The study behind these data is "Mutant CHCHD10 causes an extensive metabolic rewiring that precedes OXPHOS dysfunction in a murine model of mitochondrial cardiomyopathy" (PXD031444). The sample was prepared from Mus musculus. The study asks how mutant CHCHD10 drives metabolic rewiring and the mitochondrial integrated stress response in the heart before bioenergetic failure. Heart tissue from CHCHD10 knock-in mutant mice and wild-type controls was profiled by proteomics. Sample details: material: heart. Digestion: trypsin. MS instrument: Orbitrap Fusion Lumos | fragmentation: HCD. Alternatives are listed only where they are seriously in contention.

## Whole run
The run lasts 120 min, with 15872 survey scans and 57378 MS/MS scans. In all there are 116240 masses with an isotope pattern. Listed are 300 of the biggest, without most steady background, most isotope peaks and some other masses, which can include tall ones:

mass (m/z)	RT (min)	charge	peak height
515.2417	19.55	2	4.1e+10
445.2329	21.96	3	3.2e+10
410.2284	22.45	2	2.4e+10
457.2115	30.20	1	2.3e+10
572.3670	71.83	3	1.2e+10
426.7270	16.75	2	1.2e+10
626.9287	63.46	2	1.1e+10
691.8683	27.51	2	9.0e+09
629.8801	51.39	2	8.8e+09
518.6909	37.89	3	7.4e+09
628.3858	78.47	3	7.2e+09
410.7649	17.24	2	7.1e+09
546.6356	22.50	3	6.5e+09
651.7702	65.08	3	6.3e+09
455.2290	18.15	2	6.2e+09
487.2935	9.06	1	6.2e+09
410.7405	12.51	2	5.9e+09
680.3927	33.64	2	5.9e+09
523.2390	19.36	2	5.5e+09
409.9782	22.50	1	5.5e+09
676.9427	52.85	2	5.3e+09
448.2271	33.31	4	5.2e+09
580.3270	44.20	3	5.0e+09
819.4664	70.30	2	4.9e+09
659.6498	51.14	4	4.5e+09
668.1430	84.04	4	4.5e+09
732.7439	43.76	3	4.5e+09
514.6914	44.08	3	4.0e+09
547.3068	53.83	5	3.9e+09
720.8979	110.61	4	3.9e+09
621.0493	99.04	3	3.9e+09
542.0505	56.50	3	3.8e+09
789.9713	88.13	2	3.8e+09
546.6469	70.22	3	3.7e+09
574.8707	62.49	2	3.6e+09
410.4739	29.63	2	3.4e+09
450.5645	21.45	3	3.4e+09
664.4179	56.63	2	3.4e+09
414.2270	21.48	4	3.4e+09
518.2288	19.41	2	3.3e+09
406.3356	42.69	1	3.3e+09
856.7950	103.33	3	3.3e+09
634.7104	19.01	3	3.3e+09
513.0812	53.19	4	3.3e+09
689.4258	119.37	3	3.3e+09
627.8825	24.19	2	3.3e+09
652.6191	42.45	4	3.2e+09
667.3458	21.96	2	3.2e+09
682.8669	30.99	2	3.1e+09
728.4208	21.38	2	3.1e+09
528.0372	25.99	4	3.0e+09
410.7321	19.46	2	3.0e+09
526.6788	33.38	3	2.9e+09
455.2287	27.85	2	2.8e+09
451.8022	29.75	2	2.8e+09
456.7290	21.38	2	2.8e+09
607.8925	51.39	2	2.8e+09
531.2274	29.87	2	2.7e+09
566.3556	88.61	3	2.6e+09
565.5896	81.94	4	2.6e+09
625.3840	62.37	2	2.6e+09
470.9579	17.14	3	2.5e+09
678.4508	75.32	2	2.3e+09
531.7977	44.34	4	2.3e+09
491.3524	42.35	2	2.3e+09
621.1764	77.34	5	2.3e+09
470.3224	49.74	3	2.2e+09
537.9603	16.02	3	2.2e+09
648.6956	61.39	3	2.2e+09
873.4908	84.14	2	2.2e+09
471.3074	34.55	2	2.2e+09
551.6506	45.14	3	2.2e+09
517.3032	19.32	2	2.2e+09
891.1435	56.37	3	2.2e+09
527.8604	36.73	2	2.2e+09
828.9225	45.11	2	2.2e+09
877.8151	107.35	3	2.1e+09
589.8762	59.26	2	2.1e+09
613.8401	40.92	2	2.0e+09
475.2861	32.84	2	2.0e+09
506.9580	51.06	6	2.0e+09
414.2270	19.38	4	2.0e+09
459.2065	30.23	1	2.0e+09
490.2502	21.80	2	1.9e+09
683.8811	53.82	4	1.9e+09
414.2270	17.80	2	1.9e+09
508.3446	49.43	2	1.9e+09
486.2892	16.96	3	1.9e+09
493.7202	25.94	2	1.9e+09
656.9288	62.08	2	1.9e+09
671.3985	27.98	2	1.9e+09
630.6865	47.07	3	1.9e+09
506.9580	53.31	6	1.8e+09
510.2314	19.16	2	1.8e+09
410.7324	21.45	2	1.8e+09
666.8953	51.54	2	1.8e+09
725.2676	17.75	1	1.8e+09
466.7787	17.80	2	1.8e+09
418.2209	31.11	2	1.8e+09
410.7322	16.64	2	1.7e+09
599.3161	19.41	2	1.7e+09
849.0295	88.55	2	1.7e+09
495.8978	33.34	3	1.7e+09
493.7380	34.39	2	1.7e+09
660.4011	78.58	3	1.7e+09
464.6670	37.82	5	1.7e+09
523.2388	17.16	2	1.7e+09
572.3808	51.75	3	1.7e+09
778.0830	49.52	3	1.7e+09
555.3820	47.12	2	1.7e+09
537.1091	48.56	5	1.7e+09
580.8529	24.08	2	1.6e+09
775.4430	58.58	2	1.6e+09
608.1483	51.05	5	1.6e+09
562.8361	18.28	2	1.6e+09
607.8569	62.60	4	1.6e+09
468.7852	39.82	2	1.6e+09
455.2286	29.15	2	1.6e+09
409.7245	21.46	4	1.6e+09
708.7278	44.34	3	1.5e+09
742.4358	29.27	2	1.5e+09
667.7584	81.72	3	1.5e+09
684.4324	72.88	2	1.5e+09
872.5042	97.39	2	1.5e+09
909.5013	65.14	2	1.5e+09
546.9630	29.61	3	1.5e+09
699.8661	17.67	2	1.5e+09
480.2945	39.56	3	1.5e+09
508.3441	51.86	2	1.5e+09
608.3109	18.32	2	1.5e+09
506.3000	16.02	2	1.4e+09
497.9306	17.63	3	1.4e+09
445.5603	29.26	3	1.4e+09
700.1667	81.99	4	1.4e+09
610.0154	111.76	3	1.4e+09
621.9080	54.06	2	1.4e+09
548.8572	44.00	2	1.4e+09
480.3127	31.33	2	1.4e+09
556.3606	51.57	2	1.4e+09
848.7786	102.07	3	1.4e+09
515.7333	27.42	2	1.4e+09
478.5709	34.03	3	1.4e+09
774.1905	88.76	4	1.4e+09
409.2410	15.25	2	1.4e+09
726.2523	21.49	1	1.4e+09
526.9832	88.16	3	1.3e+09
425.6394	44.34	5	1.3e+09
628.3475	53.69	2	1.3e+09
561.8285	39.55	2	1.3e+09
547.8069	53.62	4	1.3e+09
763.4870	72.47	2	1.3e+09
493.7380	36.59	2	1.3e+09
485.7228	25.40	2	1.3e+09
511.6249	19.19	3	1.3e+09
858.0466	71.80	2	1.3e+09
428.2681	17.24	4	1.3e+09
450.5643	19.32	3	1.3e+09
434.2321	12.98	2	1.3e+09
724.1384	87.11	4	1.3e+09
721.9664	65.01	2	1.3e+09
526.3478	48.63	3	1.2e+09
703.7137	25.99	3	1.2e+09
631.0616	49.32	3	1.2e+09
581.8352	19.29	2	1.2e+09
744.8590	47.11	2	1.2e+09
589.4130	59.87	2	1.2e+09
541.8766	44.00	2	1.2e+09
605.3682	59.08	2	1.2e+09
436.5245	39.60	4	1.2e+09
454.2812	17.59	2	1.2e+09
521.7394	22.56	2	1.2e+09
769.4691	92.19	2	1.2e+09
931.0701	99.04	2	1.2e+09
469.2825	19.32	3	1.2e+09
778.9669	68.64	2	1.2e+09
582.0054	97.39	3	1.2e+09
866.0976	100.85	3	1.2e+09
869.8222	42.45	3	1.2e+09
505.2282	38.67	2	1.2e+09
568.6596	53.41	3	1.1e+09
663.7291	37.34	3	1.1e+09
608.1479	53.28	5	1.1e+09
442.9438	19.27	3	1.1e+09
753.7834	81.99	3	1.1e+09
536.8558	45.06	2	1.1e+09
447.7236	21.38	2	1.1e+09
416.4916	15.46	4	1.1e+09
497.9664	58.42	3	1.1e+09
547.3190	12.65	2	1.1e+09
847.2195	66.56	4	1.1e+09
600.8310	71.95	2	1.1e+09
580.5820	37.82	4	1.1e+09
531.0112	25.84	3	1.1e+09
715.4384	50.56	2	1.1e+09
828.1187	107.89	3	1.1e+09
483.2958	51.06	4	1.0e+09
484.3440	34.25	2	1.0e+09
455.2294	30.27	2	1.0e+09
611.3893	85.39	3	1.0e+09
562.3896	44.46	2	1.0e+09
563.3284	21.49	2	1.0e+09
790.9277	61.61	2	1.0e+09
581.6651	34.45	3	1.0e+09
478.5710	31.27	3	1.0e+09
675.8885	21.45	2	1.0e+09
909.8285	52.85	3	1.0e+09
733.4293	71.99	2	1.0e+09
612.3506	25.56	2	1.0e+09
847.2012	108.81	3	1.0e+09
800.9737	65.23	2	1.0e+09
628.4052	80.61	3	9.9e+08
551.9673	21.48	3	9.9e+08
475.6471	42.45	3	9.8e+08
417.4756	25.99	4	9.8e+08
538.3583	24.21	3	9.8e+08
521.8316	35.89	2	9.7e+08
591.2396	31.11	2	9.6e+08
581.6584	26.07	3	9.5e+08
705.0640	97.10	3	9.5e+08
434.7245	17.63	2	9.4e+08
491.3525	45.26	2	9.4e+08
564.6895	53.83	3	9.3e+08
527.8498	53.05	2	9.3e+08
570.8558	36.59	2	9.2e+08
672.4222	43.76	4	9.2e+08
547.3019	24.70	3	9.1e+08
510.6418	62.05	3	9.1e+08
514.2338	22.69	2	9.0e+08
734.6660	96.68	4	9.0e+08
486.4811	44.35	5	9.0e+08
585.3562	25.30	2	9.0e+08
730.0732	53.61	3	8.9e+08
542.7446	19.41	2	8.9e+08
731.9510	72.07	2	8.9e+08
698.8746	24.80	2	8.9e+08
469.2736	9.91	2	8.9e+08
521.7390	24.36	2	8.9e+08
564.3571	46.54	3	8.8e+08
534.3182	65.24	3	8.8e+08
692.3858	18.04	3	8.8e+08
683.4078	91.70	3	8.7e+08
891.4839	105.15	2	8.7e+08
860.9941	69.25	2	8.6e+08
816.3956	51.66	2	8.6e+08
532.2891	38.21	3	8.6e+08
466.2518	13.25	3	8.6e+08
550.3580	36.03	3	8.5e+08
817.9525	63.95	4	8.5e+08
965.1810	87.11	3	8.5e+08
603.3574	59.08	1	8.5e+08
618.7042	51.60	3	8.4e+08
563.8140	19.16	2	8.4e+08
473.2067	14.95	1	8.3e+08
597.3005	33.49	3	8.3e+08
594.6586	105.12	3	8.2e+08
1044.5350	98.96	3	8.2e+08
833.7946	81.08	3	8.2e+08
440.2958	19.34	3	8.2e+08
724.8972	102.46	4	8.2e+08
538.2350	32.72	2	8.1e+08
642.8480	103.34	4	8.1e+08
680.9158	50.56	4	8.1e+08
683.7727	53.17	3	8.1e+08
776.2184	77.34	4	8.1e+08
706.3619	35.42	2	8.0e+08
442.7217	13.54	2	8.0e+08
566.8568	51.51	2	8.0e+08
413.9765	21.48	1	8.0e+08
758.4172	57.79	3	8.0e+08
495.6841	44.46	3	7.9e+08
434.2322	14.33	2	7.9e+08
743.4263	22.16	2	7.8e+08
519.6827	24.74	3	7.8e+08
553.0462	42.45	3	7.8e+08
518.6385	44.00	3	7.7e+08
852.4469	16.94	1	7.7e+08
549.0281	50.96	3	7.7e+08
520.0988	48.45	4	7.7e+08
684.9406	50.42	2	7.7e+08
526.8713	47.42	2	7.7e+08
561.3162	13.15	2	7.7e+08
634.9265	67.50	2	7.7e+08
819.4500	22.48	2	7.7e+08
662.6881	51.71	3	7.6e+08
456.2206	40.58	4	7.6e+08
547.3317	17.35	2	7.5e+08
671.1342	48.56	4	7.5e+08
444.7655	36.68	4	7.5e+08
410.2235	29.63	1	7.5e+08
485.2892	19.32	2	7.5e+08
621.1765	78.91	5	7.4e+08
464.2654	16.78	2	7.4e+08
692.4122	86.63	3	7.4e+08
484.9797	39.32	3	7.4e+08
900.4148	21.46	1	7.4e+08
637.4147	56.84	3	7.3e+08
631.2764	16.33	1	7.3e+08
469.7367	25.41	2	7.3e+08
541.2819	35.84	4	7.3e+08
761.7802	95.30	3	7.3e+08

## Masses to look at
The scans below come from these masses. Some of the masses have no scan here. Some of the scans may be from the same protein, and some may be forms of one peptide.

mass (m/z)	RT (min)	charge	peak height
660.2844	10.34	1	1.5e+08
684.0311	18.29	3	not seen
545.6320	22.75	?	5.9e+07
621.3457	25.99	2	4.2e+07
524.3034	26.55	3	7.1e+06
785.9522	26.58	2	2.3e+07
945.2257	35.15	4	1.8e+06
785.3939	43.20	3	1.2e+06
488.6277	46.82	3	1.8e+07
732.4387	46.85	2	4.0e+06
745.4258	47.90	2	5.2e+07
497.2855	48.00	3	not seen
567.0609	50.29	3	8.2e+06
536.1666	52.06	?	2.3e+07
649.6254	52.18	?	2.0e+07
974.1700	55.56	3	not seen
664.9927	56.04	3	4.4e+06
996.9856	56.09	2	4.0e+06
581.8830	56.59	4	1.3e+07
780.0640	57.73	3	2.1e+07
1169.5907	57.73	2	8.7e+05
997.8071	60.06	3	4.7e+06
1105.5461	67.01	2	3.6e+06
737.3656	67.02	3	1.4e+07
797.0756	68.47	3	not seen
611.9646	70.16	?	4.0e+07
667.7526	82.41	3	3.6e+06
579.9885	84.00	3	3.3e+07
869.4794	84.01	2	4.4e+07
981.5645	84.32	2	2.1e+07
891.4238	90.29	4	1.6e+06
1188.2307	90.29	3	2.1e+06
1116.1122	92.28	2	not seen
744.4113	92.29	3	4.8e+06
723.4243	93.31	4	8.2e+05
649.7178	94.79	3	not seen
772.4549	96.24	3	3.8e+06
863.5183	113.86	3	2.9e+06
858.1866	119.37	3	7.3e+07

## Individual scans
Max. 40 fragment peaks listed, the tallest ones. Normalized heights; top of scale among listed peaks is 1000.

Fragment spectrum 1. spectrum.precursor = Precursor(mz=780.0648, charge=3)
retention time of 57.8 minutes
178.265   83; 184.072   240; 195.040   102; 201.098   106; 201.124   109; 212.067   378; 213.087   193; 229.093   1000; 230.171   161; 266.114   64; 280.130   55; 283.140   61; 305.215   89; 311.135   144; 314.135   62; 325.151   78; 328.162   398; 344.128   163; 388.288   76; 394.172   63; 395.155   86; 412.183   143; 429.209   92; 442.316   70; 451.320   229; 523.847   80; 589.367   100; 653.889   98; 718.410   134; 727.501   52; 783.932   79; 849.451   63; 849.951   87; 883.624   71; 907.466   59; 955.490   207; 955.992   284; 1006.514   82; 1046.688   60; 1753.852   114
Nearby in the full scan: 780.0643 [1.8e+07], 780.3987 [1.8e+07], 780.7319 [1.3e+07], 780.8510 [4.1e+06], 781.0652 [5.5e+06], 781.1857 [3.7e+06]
Sequences that fit:
1. NNVTPDMMEEMYK[+304.2071]K[+304.2071] [99%]
From: Large ribosomal subunit protein uL18 (Rpl5, P47962)
Fragment matches: 201.098 (a2); 201.124 (internal VT); 212.067 (b2-NH3); 213.087 (internal PD); 229.093 (b2); 305.215 (intact tag); 311.135 (b3-NH3); 314.135 (internal TPD); 328.162 (b3); 344.128 (internal PDM); 412.183 (b4-NH3); 429.209 (b4); 442.316 (y2++); 451.320 (y1); 523.847 (y3++); 589.367 (y4++); 653.889 (y5++); 718.410 (y6++); 783.932 (y7++); 849.451 (y8++); 849.951 (y8++ M+1); 883.624 (y2); 955.490 (y10++); 955.992 (y10++ M+1); 1046.688 (y3)

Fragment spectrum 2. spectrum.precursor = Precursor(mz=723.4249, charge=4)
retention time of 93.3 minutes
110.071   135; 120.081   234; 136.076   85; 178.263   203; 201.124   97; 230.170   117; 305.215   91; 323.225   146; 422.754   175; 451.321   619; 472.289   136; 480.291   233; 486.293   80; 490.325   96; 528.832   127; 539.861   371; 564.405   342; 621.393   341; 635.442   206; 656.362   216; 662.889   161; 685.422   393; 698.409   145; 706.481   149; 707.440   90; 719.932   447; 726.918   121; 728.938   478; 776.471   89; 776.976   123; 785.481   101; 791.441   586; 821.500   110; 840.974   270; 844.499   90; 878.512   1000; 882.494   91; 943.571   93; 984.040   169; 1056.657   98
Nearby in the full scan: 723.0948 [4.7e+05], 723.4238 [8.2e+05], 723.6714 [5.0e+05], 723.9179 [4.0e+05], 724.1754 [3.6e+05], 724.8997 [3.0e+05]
Sequences that fit:
1. [+304.2071]-VVGFHVLGPNAGEVTQGFAAALK[+304.2071] [90%]
From: Thioredoxin reductase 1, cytoplasmic (Txnrd1, Q9JMH6)
Fragment matches: 110.071 (imm. H); 120.081 (imm. F); 201.124 (internal VT); 305.215 (intact tag); 422.754 (b5++); 451.321 (y1); 472.289 (b6++); 528.832 (b7++); 564.405 (y2); 635.442 (y3); 662.889 (b10++); 698.409 (b11++); 706.481 (y4); 707.440 (b4); 726.918 (b12++); 791.441 (b13++); 840.974 (b14++); 844.499 (b5); 882.494 (b15-H2O++); 943.571 (b6); 984.040 (b17++); 1056.657 (b7)

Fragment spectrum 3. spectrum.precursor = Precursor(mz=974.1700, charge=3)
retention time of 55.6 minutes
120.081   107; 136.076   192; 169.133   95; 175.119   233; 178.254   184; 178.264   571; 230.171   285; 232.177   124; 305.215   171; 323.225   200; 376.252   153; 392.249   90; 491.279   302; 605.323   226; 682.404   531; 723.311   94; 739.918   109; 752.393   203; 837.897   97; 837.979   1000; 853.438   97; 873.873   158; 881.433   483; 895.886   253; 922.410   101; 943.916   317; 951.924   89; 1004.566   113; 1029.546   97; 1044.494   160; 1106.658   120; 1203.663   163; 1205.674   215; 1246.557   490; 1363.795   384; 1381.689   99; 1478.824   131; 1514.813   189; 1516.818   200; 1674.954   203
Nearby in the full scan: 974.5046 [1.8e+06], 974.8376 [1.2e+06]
Sequences that fit:
1. [+304.2071]-ADNFEYSDPVDGSISK[+304.2071]NQGLR [99%]
From: Phosphoglucomutase-1 (Pgm1, Q9D0F9)
Fragment matches: 120.081 (imm. F); 136.076 (imm. Y); 175.119 (y1); 305.215 (intact tag); 376.252 (b1); 491.279 (b2); 605.323 (b3); 682.404 (y10++); 739.918 (y11++); 752.393 (b4); 837.979 (y13++); 853.438 (a5); 881.433 (b5); 1044.494 (b6); 1106.658 (y7); 1246.557 (b8); 1363.795 (y10); 1478.824 (y11); 1674.954 (y13)

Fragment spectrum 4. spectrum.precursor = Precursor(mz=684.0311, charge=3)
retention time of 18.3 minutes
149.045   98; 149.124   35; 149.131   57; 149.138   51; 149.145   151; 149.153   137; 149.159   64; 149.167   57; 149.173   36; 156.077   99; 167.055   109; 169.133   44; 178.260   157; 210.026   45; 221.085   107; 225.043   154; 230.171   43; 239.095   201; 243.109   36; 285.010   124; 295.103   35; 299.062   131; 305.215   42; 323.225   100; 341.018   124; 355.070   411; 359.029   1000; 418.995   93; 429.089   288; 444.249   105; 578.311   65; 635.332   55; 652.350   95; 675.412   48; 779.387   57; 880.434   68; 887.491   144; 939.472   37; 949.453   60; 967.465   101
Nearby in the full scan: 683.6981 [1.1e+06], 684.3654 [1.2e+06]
Sequences that fit:
1. [+304.2071]-GSEGSGTSPVPDK[+304.2071]SH [99%]
From: Small ribosomal subunit protein uS2m (Mrps2, Q924T2)
Fragment matches: 156.077 (y1); 243.109 (y2); 305.215 (intact tag); 444.249 (y5++); 578.311 (b3); 635.332 (b4); 675.412 (y3); 779.387 (b6); 880.434 (b7); 887.491 (y5); 939.472 (a8); 949.453 (b8-H2O); 967.465 (b8)

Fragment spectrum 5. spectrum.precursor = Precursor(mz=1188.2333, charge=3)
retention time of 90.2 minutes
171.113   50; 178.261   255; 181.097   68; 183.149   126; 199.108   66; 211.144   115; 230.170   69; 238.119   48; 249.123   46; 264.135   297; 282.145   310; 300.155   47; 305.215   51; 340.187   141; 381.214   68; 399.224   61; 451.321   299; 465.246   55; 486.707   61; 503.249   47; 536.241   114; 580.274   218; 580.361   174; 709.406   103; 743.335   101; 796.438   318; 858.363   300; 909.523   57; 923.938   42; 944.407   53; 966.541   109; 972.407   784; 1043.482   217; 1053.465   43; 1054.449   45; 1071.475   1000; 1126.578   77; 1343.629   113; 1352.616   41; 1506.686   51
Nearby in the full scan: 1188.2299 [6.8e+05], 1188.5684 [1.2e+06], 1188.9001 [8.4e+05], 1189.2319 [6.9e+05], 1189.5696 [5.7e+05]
Sequences that fit:
1. [+304.2071]-C[+57.0215]DYDNVPTTVFTPLEYGC[+57.0215]C[+57.0215]GLSEEK[+304.2071] [99%]
From: Thioredoxin reductase 1, cytoplasmic (Txnrd1, Q9JMH6)
Fragment matches: 171.113 (internal GL); 181.097 (internal PT-H2O); 183.149 (internal PL-CO); 199.108 (internal PT); 211.144 (internal PL); 249.123 (internal FT); 282.145 (internal PTT-H2O); 300.155 (internal PTT); 305.215 (intact tag); 340.187 (internal PLE); 399.224 (internal VPTT); 451.321 (y1); 465.246 (b1); 503.249 (internal PLEY); 580.274 (b2); 580.361 (y2); 709.406 (y3); 743.335 (b3); 796.438 (y4); 858.363 (b4); 909.523 (y5); 944.407 (a5); 966.541 (y6); 972.407 (b5); 1043.482 (a6); 1053.465 (b6-H2O); 1054.449 (b6-NH3); 1071.475 (b6); 1126.578 (y7); 1343.629 (y9); 1352.616 (b9-H2O); 1506.686 (y10)

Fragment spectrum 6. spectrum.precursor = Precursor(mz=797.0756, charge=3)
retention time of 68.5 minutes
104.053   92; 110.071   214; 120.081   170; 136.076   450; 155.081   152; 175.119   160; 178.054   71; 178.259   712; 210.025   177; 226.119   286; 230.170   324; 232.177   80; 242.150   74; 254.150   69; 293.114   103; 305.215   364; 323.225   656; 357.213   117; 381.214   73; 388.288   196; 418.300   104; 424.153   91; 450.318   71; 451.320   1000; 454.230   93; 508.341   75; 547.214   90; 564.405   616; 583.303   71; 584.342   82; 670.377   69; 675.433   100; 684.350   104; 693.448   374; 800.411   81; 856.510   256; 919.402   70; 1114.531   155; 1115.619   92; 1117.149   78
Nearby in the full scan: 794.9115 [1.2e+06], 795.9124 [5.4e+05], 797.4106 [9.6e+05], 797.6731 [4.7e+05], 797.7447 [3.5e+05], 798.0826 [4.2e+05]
Sequences that fit:
1. ATAIQVTDISGGC[+57.0215]GAMYEIK[+304.2071] [90%]
From: BolA-like protein 3 (Bola3, Q8CEI1)
Fragment matches: 104.053 (imm. M); 136.076 (imm. Y); 155.081 (b2-H2O); 226.119 (b3-H2O); 242.150 (internal IQ); 293.114 (internal YE); 305.215 (intact tag); 357.213 (b4); 424.153 (internal MYE); 451.320 (y1); 564.405 (y2); 584.342 (b6); 675.433 (y3-H2O); 693.448 (y3); 800.411 (b8); 856.510 (y4); 1115.619 (y7)

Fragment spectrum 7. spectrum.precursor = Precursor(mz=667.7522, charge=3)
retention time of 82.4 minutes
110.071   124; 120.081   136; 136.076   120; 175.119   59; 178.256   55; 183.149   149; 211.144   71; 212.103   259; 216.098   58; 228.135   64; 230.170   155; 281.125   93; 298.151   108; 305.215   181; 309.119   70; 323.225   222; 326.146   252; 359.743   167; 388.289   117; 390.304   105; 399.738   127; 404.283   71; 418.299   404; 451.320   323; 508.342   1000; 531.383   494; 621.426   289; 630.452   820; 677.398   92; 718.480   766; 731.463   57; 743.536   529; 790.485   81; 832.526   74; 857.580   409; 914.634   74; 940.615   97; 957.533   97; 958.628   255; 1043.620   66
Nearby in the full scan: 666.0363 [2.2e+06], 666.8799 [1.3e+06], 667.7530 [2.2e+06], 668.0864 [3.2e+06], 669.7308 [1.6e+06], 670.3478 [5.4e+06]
Sequences that fit:
1. [+304.2071]-ILVLNTPNNPLGK[+304.2071] [99%]
From: Kynurenine--oxoglutarate transaminase 1 (Kyat1, Q8BTY1)
Fragment matches: 183.149 (internal PL-CO); 211.144 (internal PL); 212.103 (internal PN); 216.098 (internal NT); 228.135 (internal LN); 305.215 (intact tag); 326.146 (internal PNN); 359.743 (y4++); 390.304 (a1); 418.299 (b1); 451.320 (y1); 508.342 (y2); 531.383 (b2); 621.426 (y3); 630.452 (b3); 677.398 (y10-H2O++); 718.480 (y4); 743.536 (b4); 832.526 (y5); 857.580 (b5); 940.615 (b6-H2O); 958.628 (b6); 1043.620 (y7)

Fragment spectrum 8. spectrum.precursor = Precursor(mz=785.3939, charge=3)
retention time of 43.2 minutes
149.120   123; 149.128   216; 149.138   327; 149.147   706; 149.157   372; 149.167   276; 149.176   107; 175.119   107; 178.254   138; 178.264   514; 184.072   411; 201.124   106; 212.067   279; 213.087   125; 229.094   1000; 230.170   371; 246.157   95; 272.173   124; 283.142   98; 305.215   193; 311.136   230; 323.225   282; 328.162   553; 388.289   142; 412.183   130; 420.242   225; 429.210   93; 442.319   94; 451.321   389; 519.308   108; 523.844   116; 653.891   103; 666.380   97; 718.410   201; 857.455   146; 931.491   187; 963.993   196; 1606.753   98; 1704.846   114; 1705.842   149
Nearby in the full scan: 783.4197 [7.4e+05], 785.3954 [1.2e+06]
Sequences that fit:
1. NNVTPDM[+15.9949]MEEMYK[+304.2071]K[+304.2071] [50%]
2. NNVTPDMM[+15.9949]EEMYK[+304.2071]K[+304.2071] [50%]
From: Large ribosomal subunit protein uL18 (Rpl5, P47962)
Fragment matches (best match): 212.067 (b2-NH3); 229.094 (b2); 305.215 (intact tag); 311.136 (b3-NH3); 328.162 (b3); 412.183 (b4-NH3); 429.210 (b4); 442.319 (y2++); 451.321 (y1); 523.844 (y3++); 653.891 (y5++); 718.410 (y6++); 857.455 (y8++)

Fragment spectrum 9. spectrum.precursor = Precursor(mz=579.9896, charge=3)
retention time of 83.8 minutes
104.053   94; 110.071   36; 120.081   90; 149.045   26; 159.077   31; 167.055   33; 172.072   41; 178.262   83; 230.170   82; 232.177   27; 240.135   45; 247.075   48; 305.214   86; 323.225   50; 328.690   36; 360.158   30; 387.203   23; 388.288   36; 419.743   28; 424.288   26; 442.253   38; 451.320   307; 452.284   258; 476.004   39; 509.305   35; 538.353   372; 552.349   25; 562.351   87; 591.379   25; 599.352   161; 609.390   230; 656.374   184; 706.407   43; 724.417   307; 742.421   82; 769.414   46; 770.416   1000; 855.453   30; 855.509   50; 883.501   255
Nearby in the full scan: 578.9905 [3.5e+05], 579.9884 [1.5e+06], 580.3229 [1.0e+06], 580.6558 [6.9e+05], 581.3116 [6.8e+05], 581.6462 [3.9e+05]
Sequences that fit:
1. [+304.2071]-FFGNLMDASK[+304.2071] [99%]
From: Phosphoglucomutase-1 (Pgm1, Q9D0F9)
Fragment matches: 104.053 (imm. M); 120.081 (imm. F); 159.077 (internal AS); 172.072 (internal GN); 247.075 (internal MD); 305.214 (intact tag); 360.158 (internal LMD); 424.288 (a1); 451.320 (y1); 452.284 (b1); 538.353 (y2); 591.379 (y3-H2O); 599.352 (b2); 609.390 (y3); 656.374 (b3); 706.407 (y4-H2O); 724.417 (y4); 742.421 (a4); 770.416 (b4); 855.453 (y5); 855.509 (a5); 883.501 (b5)

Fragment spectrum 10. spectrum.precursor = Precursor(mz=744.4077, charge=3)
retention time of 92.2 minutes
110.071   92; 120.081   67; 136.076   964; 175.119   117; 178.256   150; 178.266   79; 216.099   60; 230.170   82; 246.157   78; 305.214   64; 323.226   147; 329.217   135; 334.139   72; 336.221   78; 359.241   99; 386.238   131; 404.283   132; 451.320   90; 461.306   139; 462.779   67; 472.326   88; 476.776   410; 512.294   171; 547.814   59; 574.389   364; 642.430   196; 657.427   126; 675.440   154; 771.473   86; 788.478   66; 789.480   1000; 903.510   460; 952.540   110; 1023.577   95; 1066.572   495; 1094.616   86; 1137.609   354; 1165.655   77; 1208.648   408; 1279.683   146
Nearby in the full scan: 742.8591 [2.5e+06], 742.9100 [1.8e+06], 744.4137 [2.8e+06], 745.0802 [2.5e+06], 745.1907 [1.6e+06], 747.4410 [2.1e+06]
Sequences that fit:
1. [+304.2071]-VGLTNYAAAYC[+57.0215]TGLLLAR [90%]
From: Large ribosomal subunit protein uL18 (Rpl5, P47962)
Fragment matches: 136.076 (imm. Y); 175.119 (y1); 216.099 (internal TN); 246.157 (y2); 305.214 (intact tag); 359.241 (y3); 404.283 (b1); 461.306 (b2); 472.326 (y4); 574.389 (b3); 642.430 (y6); 657.427 (b4-H2O); 675.440 (b4); 771.473 (b5-H2O); 789.480 (b5); 903.510 (y8); 952.540 (b6); 1023.577 (b7); 1066.572 (y9); 1094.616 (b8); 1137.609 (y10); 1165.655 (b9); 1208.648 (y11); 1279.683 (y12)

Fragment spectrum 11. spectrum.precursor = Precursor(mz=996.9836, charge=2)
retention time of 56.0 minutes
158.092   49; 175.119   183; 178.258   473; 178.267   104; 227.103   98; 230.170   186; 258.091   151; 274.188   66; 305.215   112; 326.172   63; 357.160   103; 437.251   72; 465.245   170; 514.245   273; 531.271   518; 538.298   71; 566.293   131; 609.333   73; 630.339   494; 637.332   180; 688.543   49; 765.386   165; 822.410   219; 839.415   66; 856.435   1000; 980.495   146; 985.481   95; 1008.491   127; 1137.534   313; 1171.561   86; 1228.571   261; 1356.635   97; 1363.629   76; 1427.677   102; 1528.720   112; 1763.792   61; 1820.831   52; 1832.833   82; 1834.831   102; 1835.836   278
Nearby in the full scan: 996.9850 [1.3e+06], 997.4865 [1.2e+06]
Sequences that fit:
1. [+304.2071]-C[+57.0215]TAQGWEPEVPC[+57.0215]VR [99%]
From: Complement factor H (Cfh, P06909)
Fragment matches: 158.092 (y1-NH3); 175.119 (y1); 227.103 (internal EP); 258.091 (internal PC[+57.0215]); 274.188 (y2); 305.215 (intact tag); 326.172 (internal PEV); 357.160 (internal VPC[+57.0215]); 437.251 (a1); 465.245 (b1); 514.245 (y4-NH3); 531.271 (y4); 538.298 (a2); 566.293 (b2); 609.333 (a3); 630.339 (y5); 637.332 (b3); 765.386 (b4); 822.410 (b5); 839.415 (y7-NH3); 856.435 (y7); 980.495 (a6); 985.481 (y8); 1008.491 (b6); 1137.534 (b7); 1171.561 (y9); 1228.571 (y10); 1356.635 (y11); 1363.629 (b9); 1427.677 (y12); 1528.720 (y13)

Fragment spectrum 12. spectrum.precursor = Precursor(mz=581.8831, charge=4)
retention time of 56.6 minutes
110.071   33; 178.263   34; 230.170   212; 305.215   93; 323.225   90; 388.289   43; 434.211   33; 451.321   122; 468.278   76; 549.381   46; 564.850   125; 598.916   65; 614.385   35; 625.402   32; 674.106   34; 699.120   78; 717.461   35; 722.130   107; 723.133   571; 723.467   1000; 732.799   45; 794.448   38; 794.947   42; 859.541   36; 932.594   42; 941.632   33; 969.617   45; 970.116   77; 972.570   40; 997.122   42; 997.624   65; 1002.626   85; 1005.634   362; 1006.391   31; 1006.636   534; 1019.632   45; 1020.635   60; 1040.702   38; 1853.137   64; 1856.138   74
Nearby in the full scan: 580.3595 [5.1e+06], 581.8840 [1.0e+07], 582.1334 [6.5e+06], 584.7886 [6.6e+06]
Sequences that fit:
1. [+304.2071]-YLK[+304.2071]DVTLK[+304.2071]K[+304.2071] [90%]
From: Large ribosomal subunit protein uL22 (Rpl17, Q9CPR4)
Fragment matches: 305.215 (intact tag); 451.321 (y1); 468.278 (b1); 549.381 (y4++); 564.850 (b4++); 598.916 (y5++); 614.385 (b5++); 625.402 (b8+++)

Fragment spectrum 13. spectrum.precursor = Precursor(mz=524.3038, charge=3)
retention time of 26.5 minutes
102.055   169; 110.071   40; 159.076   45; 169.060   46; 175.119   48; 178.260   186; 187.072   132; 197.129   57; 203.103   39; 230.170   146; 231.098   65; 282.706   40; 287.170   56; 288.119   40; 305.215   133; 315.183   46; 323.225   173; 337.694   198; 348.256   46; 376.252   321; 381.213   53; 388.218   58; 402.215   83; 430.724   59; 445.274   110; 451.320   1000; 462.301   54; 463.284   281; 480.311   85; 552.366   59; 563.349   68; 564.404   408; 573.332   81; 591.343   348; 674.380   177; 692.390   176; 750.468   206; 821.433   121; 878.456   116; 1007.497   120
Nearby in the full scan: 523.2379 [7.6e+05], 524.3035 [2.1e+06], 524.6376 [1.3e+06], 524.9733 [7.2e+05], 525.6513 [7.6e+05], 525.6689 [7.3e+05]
Sequences that fit:
1. [+304.2071]-ASQTEGELK[+304.2071] [99%]
From: BolA-like protein 3 (Bola3, Q8CEI1)
Fragment matches: 102.055 (imm. E); 159.076 (internal EG-CO); 169.060 (internal EG-H2O); 187.072 (internal EG); 203.103 (internal TE-CO); 231.098 (internal TE); 282.706 (y2++); 288.119 (internal TEG); 305.215 (intact tag); 348.256 (a1); 376.252 (b1); 445.274 (b2-H2O); 451.320 (y1); 463.284 (b2); 563.349 (a3); 564.404 (y2); 573.332 (b3-H2O); 591.343 (b3); 674.380 (b4-H2O); 692.390 (b4); 750.468 (y4); 821.433 (b5); 878.456 (b6); 1007.497 (b7)

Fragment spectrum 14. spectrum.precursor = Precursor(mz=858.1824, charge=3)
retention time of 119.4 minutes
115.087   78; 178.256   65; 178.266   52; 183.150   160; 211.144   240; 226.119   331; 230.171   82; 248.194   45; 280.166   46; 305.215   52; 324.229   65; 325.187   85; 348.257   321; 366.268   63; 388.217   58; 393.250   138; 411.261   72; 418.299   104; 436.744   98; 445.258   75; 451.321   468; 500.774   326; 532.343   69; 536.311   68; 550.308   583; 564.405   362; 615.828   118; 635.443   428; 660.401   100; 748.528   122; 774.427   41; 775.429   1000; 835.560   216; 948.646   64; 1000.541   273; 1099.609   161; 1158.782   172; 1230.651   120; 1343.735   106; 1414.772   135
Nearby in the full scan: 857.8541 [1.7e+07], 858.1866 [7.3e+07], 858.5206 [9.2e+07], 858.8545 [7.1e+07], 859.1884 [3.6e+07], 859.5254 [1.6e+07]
Sequences that fit:
1. [+304.2071]-INQDPQVMLAPLISIALK[+304.2071] [99%]
From: Phosphoglucomutase-1 (Pgm1, Q9D0F9)
Fragment matches: 183.150 (internal PL-CO); 211.144 (internal PL); 226.119 (internal PQ); 305.215 (intact tag); 324.229 (internal PLI); 325.187 (internal PQV); 411.261 (internal PLIS); 418.299 (b1); 451.321 (y1); 532.343 (b2); 564.405 (y2); 635.443 (y3); 660.401 (b3); 748.528 (y4); 775.429 (b4); 835.560 (y5); 948.646 (y6); 1000.541 (b6); 1099.609 (b7); 1158.782 (y8); 1230.651 (b8); 1343.735 (b9); 1414.772 (b10)

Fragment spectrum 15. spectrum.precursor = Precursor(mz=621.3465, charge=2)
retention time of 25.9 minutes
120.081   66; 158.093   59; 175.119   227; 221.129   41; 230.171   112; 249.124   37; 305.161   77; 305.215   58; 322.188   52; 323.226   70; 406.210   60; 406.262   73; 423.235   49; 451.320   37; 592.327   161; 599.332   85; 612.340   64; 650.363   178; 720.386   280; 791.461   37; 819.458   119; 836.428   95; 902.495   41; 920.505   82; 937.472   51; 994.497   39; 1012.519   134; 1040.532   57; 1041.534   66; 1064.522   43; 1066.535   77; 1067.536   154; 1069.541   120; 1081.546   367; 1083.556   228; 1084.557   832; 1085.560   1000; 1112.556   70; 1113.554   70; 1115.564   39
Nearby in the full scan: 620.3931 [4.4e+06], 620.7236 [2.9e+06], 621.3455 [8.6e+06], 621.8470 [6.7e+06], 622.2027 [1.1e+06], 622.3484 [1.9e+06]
Sequences that fit:
1. [+304.2071]-TGEQVTFR [99%]
From: Complement factor H (Cfh, P06909)
Fragment matches: 120.081 (imm. F); 158.093 (y1-NH3); 175.119 (y1); 305.161 (y2-NH3); 305.215 (intact tag); 322.188 (y2); 406.210 (y3-NH3); 406.262 (b1); 423.235 (y3); 592.327 (b3); 612.340 (prec-H2O++); 650.363 (y5); 720.386 (b4); 791.461 (a5); 819.458 (b5); 836.428 (y7); 902.495 (b6-H2O); 920.505 (b6)

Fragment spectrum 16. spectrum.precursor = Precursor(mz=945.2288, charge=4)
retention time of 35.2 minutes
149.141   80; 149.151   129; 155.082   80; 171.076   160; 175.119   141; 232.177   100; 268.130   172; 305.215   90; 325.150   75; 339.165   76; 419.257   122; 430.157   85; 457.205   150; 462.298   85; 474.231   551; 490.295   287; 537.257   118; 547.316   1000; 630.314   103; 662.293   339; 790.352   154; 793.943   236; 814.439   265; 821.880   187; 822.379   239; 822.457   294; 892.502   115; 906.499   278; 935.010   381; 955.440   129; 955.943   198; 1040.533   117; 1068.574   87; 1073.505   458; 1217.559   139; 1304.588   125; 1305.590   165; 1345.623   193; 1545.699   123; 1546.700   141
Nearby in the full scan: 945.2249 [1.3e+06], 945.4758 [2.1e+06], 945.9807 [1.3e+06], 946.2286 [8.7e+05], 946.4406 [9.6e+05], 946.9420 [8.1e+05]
Sequences that fit:
1. [+304.2071]-GGAGPP[+15.9949]GPEGGK[+304.2071]GPAGPP[+15.9949]GPP[+15.9949]GASGSP[+15.9949]GLQGMP[+15.9949]GER [65%]
From: Collagen alpha-1(III) chain (Col3a1, P08121), if the peptide is right
Fragment matches: 155.082 (internal GP); 171.076 (internal P[+15.9949]G); 175.119 (y1); 268.130 (internal GPP[+15.9949]); 305.215 (intact tag); 325.150 (internal GPP[+15.9949]G); 339.165 (internal AGPP[+15.9949]); 419.257 (b2); 457.205 (y4-NH3); 462.298 (a3); 474.231 (y4); 490.295 (b3); 537.257 (y10++); 547.316 (b4); 662.293 (y6); 790.352 (y7); 793.943 (b12++); 814.439 (b7); 821.880 (y17++); 822.379 (y17++ M+1); 822.457 (b13++); 906.499 (b15++); 935.010 (b16++); 955.440 (y20++); 955.943 (y20++ M+1); 1040.533 (b9); 1068.574 (b19++); 1073.505 (y10); 1217.559 (y12); 1304.588 (y13); 1305.590 (y13 M+1); 1545.699 (y16); 1546.700 (y16 M+1)

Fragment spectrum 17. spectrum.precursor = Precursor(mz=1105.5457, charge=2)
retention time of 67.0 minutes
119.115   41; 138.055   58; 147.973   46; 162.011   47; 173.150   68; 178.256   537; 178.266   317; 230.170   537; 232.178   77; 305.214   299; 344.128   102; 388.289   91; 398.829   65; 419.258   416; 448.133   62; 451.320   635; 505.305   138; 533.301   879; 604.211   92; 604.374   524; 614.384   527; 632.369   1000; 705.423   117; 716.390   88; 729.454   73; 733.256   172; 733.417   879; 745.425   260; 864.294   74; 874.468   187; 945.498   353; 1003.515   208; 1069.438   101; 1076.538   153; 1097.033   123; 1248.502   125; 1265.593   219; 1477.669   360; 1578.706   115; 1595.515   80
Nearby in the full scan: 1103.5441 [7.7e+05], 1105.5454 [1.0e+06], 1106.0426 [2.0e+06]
Sequences that fit:
1. [+304.2071]-NNVTPDMMEEMYK[+304.2071] [99%]
From: Large ribosomal subunit protein uL18 (Rpl5, P47962)
Fragment matches: 305.214 (intact tag); 344.128 (internal PDM); 419.258 (b1); 451.320 (y1); 505.305 (a2); 533.301 (b2); 604.211 (internal PDMME); 604.374 (a3); 614.384 (y2); 632.369 (b3); 705.423 (a4); 716.390 (b4-NH3); 733.256 (internal PDMMEE); 733.417 (b4); 745.425 (y3); 874.468 (y4); 945.498 (b6); 1003.515 (y5); 1076.538 (b7); 1097.033 (prec-NH3++); 1265.593 (y7); 1477.669 (y9); 1578.706 (y10)

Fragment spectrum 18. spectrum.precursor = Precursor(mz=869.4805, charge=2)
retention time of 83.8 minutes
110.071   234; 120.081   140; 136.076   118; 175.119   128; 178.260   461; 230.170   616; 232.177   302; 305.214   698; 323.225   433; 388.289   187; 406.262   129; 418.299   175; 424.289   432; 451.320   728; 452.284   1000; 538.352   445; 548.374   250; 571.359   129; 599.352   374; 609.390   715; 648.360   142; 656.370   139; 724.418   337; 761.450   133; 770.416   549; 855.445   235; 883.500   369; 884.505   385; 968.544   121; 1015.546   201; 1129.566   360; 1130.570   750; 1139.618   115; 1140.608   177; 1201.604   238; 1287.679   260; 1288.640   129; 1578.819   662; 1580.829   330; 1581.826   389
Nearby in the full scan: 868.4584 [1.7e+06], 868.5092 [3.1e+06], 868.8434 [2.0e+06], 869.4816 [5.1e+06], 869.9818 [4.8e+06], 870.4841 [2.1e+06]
Same neutral mass as scan 9, in a different charge state and at about the same time. The peaks in common include that scan's b2, b3, b4, b5, y1, y2, y3 and y4.
Sequences that fit:
1. [+304.2071]-FFGNLMDASK[+304.2071] [99%]
From: Phosphoglucomutase-1 (Pgm1, Q9D0F9)
Fragment matches: 120.081 (imm. F); 305.214 (intact tag); 424.289 (a1); 451.320 (y1); 452.284 (b1); 538.352 (y2); 571.359 (a2); 599.352 (b2); 609.390 (y3); 656.370 (b3); 724.418 (y4); 770.416 (b4); 883.500 (b5); 884.505 (b5 M+1); 968.544 (y6); 1129.566 (b7); 1139.618 (y8)

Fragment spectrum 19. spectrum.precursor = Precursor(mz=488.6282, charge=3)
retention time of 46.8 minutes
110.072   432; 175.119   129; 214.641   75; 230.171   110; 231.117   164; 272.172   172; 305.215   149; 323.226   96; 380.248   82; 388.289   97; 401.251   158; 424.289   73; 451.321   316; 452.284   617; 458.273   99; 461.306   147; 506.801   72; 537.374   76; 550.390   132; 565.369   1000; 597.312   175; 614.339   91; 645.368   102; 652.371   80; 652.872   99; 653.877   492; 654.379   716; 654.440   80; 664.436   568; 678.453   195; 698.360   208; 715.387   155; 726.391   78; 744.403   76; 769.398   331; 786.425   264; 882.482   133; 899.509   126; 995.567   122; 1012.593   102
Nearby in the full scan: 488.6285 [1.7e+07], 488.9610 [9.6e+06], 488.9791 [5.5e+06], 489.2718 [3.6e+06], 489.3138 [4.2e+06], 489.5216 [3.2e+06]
Sequences that fit:
1. [+304.2071]-FLIATGERPR [99%]
From: Thioredoxin reductase 1, cytoplasmic (Txnrd1, Q9JMH6)
Fragment matches: 175.119 (y1); 214.641 (y3++); 272.172 (y2); 305.215 (intact tag); 424.289 (a1); 452.284 (b1); 506.801 (y9++); 537.374 (a2); 565.369 (b2); 597.312 (y5-NH3); 614.339 (y5); 678.453 (b3); 698.360 (y6-NH3); 715.387 (y6); 769.398 (y7-NH3); 786.425 (y7); 882.482 (y8-NH3); 899.509 (y8); 995.567 (y9-NH3); 1012.593 (y9)

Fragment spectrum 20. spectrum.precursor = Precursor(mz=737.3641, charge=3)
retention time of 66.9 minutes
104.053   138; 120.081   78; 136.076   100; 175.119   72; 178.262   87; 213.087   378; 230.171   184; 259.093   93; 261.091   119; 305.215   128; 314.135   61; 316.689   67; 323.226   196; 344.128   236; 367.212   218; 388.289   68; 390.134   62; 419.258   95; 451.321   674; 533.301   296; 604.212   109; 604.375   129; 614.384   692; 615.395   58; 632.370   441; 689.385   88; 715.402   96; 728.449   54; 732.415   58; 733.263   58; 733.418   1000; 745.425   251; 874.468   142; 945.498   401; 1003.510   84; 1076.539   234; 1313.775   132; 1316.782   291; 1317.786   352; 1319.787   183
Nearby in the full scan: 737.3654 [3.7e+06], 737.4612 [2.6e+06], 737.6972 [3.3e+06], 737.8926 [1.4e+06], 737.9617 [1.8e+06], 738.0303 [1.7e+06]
Same neutral mass as scan 17, at another charge and at about the same time. Recurring here: scan 17's b4, b6, b7, y1, y2, y3, y4 and y5.
Sequences that fit:
1. [+304.2071]-NNVTPDMMEEMYK[+304.2071] [99%]
From: Large ribosomal subunit protein uL18 (Rpl5, P47962)
Fragment matches: 104.053 (imm. M); 136.076 (imm. Y); 213.087 (internal PD); 259.093 (internal EE); 261.091 (internal ME); 305.215 (intact tag); 314.135 (internal TPD); 344.128 (internal PDM); 390.134 (internal MEE); 419.258 (b1); 451.321 (y1); 533.301 (b2); 604.212 (internal PDMME); 604.375 (a3); 614.384 (y2); 632.370 (b3); 715.402 (b4-H2O); 733.418 (b4); 745.425 (y3); 874.468 (y4); 945.498 (b6); 1003.510 (y5); 1076.539 (b7)

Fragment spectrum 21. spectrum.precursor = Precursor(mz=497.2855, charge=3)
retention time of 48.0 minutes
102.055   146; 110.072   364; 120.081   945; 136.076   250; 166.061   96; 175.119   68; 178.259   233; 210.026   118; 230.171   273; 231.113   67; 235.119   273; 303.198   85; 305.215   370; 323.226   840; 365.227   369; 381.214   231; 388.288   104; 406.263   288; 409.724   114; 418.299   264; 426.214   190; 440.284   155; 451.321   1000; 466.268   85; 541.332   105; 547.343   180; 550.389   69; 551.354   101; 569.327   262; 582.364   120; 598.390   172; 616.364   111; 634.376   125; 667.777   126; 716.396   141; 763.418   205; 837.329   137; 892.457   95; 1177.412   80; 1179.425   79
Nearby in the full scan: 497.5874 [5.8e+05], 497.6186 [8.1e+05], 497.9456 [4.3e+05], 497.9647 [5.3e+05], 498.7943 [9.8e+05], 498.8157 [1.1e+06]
Sequences that fit:
1. [+304.2071]-IESEEFK[+304.2071] [99%]
From: BolA-like protein 3 (Bola3, Q8CEI1)
Fragment matches: 102.055 (imm. E); 120.081 (imm. F); 305.215 (intact tag); 418.299 (b1); 451.321 (y1); 547.343 (b2); 598.390 (y2); 616.364 (b3-H2O); 634.376 (b3); 763.418 (b4); 892.457 (b5)

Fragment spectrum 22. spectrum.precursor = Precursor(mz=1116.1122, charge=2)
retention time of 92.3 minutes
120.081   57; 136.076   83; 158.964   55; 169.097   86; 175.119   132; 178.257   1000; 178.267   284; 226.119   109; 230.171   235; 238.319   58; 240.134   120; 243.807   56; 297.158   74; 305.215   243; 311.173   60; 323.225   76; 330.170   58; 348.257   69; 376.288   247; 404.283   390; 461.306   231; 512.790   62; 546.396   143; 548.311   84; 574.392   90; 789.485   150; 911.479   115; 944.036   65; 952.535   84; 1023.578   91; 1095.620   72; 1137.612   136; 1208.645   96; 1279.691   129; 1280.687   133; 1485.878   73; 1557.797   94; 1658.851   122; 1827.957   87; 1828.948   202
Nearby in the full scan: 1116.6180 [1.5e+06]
The same neutral mass as scan 10, in a different charge state and at about the same time. Recurring here: that scan's b3, b5, b6, b7, y1, y10, y11 and y12.
Sequences that fit:
1. [+304.2071]-VGLTNYAAAYC[+57.0215]TGLLLAR [90%]
From: Large ribosomal subunit protein uL18 (Rpl5, P47962)
Fragment matches: 136.076 (imm. Y); 175.119 (y1); 305.215 (intact tag); 376.288 (a1); 404.283 (b1); 461.306 (b2); 546.396 (a3); 574.392 (b3); 789.485 (b5); 952.535 (b6); 1023.578 (b7); 1137.612 (y10); 1208.645 (y11); 1279.691 (y12); 1280.687 (y12 M+1); 1827.957 (y17)

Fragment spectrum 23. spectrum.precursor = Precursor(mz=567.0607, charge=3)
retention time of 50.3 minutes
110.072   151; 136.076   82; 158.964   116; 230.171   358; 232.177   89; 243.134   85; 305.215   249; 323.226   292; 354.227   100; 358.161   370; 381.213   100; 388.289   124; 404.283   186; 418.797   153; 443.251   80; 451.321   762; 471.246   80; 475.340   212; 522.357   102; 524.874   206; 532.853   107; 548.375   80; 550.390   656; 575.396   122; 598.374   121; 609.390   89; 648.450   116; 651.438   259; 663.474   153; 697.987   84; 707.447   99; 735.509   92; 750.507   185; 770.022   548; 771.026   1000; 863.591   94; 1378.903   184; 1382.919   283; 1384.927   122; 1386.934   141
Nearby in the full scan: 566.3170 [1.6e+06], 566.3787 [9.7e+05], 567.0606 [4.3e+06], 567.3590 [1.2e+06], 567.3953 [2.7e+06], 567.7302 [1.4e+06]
Sequences that fit:
1. [+304.2071]-VK[+304.2071]IVTVK[+304.2071] [99%]
From: Phosphoglucomutase-1 (Pgm1, Q9D0F9)
Fragment matches: 305.215 (intact tag); 404.283 (b1); 418.797 (b2++); 451.321 (y1); 475.340 (b3++); 524.874 (b4++); 550.390 (y2); 575.396 (b5++); 648.450 (y6++); 651.438 (y3); 750.507 (y4); 863.591 (y5)

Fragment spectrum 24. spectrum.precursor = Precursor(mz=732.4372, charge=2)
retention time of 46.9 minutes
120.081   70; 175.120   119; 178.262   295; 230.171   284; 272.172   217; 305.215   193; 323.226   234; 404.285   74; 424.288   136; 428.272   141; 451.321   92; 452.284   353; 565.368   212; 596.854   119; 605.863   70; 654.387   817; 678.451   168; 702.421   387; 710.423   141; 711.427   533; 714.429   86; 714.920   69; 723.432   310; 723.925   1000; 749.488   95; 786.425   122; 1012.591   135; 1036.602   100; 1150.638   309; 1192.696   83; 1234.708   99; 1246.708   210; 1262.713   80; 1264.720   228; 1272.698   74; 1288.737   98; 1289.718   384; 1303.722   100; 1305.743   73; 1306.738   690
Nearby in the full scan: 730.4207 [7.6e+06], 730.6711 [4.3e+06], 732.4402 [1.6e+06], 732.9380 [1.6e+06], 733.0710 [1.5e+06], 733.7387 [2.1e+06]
Same neutral mass as scan 19, at another charge and at about the same time. Recurring here: that scan's b1, b2, b3, y1, y2, y7 and y9.
Sequences that fit:
1. [+304.2071]-FLIATGERPR [99%]
From: Thioredoxin reductase 1, cytoplasmic (Txnrd1, Q9JMH6)
Fragment matches: 120.081 (imm. F); 175.120 (y1); 272.172 (y2); 305.215 (intact tag); 424.288 (a1); 428.272 (y3); 452.284 (b1); 565.368 (b2); 596.854 (b8++); 678.451 (b3); 723.432 (prec-H2O++); 723.925 (prec-NH3++); 749.488 (b4); 786.425 (y7); 1012.591 (y9); 1036.602 (b7); 1192.696 (b8)

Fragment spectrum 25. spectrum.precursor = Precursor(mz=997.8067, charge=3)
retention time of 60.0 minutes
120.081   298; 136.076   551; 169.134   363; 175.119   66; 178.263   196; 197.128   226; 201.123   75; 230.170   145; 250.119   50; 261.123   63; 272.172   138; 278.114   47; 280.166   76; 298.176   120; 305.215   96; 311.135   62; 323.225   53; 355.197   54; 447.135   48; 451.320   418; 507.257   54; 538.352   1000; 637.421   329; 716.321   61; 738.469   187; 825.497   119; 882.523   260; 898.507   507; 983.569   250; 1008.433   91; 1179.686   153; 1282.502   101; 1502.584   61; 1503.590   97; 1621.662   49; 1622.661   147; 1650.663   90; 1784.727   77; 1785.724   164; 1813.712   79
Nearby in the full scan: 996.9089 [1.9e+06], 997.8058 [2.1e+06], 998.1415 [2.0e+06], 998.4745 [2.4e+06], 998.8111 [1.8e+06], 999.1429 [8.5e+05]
Sequences that fit:
1. SDDEIRYEC[+57.0215]NYGFYPVTGSTVSK[+304.2071] [99%]
From: Complement factor H (Cfh, P06909)
Fragment matches: 120.081 (imm. F); 136.076 (imm. Y); 169.134 (internal PV-CO); 197.128 (internal PV); 201.123 (internal VT); 250.119 (internal NY-CO); 261.123 (internal YP); 278.114 (internal NY); 280.166 (internal PVT-H2O); 298.176 (internal PVT); 305.215 (intact tag); 355.197 (internal PVTG); 447.135 (b4); 451.320 (y1); 507.257 (internal FYPV); 538.352 (y2); 637.421 (y3); 716.321 (b6); 738.469 (y4); 825.497 (y5); 882.523 (y6); 983.569 (y7); 1008.433 (b8); 1179.686 (y9); 1282.502 (b10); 1502.584 (b12); 1503.590 (b12 M+1)

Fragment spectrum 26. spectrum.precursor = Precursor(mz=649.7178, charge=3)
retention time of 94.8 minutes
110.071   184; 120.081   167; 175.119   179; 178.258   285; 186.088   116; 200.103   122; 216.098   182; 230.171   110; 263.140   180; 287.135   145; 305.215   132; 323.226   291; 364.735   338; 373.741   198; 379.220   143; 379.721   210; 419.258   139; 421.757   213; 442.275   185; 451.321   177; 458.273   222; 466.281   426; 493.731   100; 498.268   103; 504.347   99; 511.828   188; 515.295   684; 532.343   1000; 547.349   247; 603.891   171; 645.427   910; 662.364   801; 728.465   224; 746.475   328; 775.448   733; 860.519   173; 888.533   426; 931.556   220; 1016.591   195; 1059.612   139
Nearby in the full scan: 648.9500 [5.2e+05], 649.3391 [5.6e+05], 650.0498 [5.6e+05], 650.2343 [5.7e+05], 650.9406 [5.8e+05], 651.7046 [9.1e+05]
Sequences that fit:
1. [+304.2071]-GGLLTNAQLLFGPSVR [99%]
From: Small ribosomal subunit protein uS2m (Mrps2, Q924T2)
Fragment matches: 120.081 (imm. F); 175.119 (y1); 186.088 (internal NA); 200.103 (internal AQ); 216.098 (internal TN); 287.135 (internal TNA); 305.215 (intact tag); 379.220 (y7-H2O++); 419.258 (b2); 458.273 (y4); 498.268 (y5-NH3); 504.347 (a3); 515.295 (y5); 532.343 (b3); 645.427 (b4); 662.364 (y6); 728.465 (b5-H2O); 746.475 (b5); 775.448 (y7); 860.519 (b6); 888.533 (y8); 931.556 (b7); 1016.591 (y9); 1059.612 (b8)

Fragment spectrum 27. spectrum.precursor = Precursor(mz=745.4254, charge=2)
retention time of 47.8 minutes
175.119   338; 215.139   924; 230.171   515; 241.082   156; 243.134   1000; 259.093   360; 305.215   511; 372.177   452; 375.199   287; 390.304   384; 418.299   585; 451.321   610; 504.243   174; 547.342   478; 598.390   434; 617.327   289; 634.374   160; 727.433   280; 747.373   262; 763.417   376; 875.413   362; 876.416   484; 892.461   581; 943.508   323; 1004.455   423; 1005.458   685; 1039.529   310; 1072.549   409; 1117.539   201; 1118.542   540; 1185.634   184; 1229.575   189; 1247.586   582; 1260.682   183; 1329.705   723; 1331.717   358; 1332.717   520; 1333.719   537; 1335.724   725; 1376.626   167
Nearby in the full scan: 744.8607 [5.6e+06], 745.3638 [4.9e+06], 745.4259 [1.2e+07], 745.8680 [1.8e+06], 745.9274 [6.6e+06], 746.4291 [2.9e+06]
Same neutral mass as scan 21, at another charge and at about the same time. Recurring here: that scan's b1, b2, b3, b4, b5, y1 and y2.
Sequences that fit:
1. [+304.2071]-IESEEFK[+304.2071] [99%]
From: BolA-like protein 3 (Bola3, Q8CEI1)
Fragment matches: 305.215 (intact tag); 390.304 (a1); 418.299 (b1); 451.321 (y1); 547.342 (b2); 598.390 (y2); 634.374 (b3); 727.433 (y3); 763.417 (b4); 892.461 (b5); 943.508 (y5); 1039.529 (b6); 1072.549 (y6)

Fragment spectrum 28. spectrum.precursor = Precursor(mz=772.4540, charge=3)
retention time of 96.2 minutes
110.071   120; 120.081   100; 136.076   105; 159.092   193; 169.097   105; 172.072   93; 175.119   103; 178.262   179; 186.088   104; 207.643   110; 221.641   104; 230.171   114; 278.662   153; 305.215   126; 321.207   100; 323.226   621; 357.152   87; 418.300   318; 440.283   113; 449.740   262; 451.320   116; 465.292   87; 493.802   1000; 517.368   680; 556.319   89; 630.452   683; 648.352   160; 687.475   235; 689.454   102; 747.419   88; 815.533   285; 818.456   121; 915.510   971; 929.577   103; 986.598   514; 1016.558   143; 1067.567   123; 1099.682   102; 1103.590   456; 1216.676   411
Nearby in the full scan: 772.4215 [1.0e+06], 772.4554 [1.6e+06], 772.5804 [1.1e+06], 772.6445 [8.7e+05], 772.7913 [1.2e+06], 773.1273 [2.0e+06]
Sequences that fit:
1. [+304.2071]-LVIGQNGILSTPAVSC[+57.0215]IIR [99%]
From: Phosphoglucomutase-1 (Pgm1, Q9D0F9)
Fragment matches: 169.097 (internal PA); 172.072 (internal NG); 175.119 (y1); 186.088 (internal GQ); 305.215 (intact tag); 357.152 (internal GQNG); 418.300 (b1); 517.368 (b2); 630.452 (b3); 648.352 (y5); 687.475 (b4); 747.419 (y6); 815.533 (b5); 818.456 (y7); 915.510 (y8); 929.577 (b6); 986.598 (b7); 1016.558 (y9); 1099.682 (b8); 1103.590 (y10); 1216.676 (y11)

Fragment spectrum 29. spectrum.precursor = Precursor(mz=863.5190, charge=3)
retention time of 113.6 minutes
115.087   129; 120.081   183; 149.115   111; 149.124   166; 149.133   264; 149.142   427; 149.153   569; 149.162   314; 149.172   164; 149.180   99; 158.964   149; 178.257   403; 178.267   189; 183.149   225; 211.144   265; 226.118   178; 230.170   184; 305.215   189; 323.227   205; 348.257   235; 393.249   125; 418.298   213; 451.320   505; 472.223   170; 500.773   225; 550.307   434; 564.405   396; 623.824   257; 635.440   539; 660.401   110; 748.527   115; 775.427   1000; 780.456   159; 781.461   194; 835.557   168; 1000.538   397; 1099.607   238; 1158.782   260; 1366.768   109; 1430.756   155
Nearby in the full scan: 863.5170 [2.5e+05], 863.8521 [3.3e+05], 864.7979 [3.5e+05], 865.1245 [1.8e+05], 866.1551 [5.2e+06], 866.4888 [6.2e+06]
Compared with scan 14, the neutral mass is about 16.01 Da heavier. The peaks in common include scan 14's b6, b7, y1, y2, y3, y4, y5 and y8. Shifted by that mass: that scan's b10 to 1430.756.
Sequences that fit:
1. [+304.2071]-INQDPQVM[+15.9949]LAPLISIALK[+304.2071] [99%]
From: Phosphoglucomutase-1 (Pgm1, Q9D0F9)
Fragment matches: 305.215 (intact tag); 418.298 (b1); 451.320 (y1); 472.223 (internal PQVM[+15.9949]); 564.405 (y2); 635.440 (y3); 660.401 (b3); 748.527 (y4); 775.427 (b4); 835.557 (y5); 1000.538 (b6); 1099.607 (b7); 1158.782 (y8); 1366.768 (b10-CH4SO); 1430.756 (b10)

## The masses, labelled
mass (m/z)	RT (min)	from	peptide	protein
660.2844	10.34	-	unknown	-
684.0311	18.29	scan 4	[+304.2071]-GSEGSGTSPVPDK[+304.2071]SH	Mrps2
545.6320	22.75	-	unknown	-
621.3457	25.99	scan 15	[+304.2071]-TGEQVTFR	Cfh
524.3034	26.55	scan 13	[+304.2071]-ASQTEGELK[+304.2071]	Bola3
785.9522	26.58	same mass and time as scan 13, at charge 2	[+304.2071]-ASQTEGELK[+304.2071]	Bola3
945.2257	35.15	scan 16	[+304.2071]-GGAGPP[+15.9949]GPEGGK[+304.2071]GPAGPP[+15.9949]GPP[+15.9949]GASGSP[+15.9949]GLQGMP[+15.9949]GER (uncertain)	Col3a1, if the peptide is right
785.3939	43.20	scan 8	NNVTPDM[+15.9949]MEEMYK[+304.2071]K[+304.2071] (site uncertain)	Rpl5
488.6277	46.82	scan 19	[+304.2071]-FLIATGERPR	Txnrd1
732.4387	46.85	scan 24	[+304.2071]-FLIATGERPR	Txnrd1
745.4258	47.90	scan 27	[+304.2071]-IESEEFK[+304.2071]	Bola3
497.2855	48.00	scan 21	[+304.2071]-IESEEFK[+304.2071]	Bola3
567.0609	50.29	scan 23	[+304.2071]-VK[+304.2071]IVTVK[+304.2071]	Pgm1
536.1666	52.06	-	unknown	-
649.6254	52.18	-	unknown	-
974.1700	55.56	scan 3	[+304.2071]-ADNFEYSDPVDGSISK[+304.2071]NQGLR	Pgm1
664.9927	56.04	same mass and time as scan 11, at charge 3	[+304.2071]-C[+57.0215]TAQGWEPEVPC[+57.0215]VR	Cfh
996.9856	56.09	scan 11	[+304.2071]-C[+57.0215]TAQGWEPEVPC[+57.0215]VR	Cfh
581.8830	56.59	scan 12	[+304.2071]-YLK[+304.2071]DVTLK[+304.2071]K[+304.2071]	Rpl17
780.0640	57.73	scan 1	NNVTPDMMEEMYK[+304.2071]K[+304.2071]	Rpl5
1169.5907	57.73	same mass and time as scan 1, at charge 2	NNVTPDMMEEMYK[+304.2071]K[+304.2071]	Rpl5
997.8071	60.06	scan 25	SDDEIRYEC[+57.0215]NYGFYPVTGSTVSK[+304.2071]	Cfh
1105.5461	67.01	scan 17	[+304.2071]-NNVTPDMMEEMYK[+304.2071]	Rpl5
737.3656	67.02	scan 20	[+304.2071]-NNVTPDMMEEMYK[+304.2071]	Rpl5
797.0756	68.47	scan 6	ATAIQVTDISGGC[+57.0215]GAMYEIK[+304.2071]	Bola3
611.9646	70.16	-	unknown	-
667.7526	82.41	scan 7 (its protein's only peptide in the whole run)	[+304.2071]-ILVLNTPNNPLGK[+304.2071]	Kyat1 (rests on one peptide)
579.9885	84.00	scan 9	[+304.2071]-FFGNLMDASK[+304.2071]	Pgm1
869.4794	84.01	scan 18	[+304.2071]-FFGNLMDASK[+304.2071]	Pgm1
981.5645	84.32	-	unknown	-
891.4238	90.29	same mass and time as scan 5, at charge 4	[+304.2071]-C[+57.0215]DYDNVPTTVFTPLEYGC[+57.0215]C[+57.0215]GLSEEK[+304.2071]	Txnrd1
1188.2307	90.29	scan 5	[+304.2071]-C[+57.0215]DYDNVPTTVFTPLEYGC[+57.0215]C[+57.0215]GLSEEK[+304.2071]	Txnrd1
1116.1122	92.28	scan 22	[+304.2071]-VGLTNYAAAYC[+57.0215]TGLLLAR	Rpl5
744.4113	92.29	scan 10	[+304.2071]-VGLTNYAAAYC[+57.0215]TGLLLAR	Rpl5
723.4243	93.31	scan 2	[+304.2071]-VVGFHVLGPNAGEVTQGFAAALK[+304.2071]	Txnrd1
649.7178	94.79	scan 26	[+304.2071]-GGLLTNAQLLFGPSVR	Mrps2
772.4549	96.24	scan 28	[+304.2071]-LVIGQNGILSTPAVSC[+57.0215]IIR	Pgm1
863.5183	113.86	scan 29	[+304.2071]-INQDPQVM[+15.9949]LAPLISIALK[+304.2071]	Pgm1
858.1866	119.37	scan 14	[+304.2071]-INQDPQVMLAPLISIALK[+304.2071]	Pgm1

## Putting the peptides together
- Scans 1, 8, 10, 17, 20 and 22: 3 peptides of Large ribosomal subunit protein uL18 (Rpl5, P47962). These scans cover residues 90-107 and 229-242 of its 297 residues.
- Scans 2, 5, 19 and 24: 3 peptides of Thioredoxin reductase 1, cytoplasmic (Txnrd1, Q9JMH6). These scans cover residues 271-280, 479-503 and 549-571 of its 613 residues.
- Scans 3, 9, 14, 18, 23, 28 and 29: 5 peptides of Phosphoglucomutase-1 (Pgm1, Q9D0F9). These scans cover residues 2-8, 86-104, 361-370, 471-491 and 528-545 of its 562 residues.
- Scans 4 and 26: 2 peptides of Small ribosomal subunit protein uS2m (Mrps2, Q924T2). These scans cover residues 170-185 and 275-289 of its 291 residues.
- Scans 6, 13, 21 and 27: 3 peptides of BolA-like protein 3 (Bola3, Q8CEI1). These scans cover residues 30-38 and 50-76 of its 110 residues.
- Scans 11, 15 and 25: 3 peptides of Complement factor H (Cfh, P06909). These scans cover residues 286-308, 374-387 and 1015-1022 of its 1234 residues.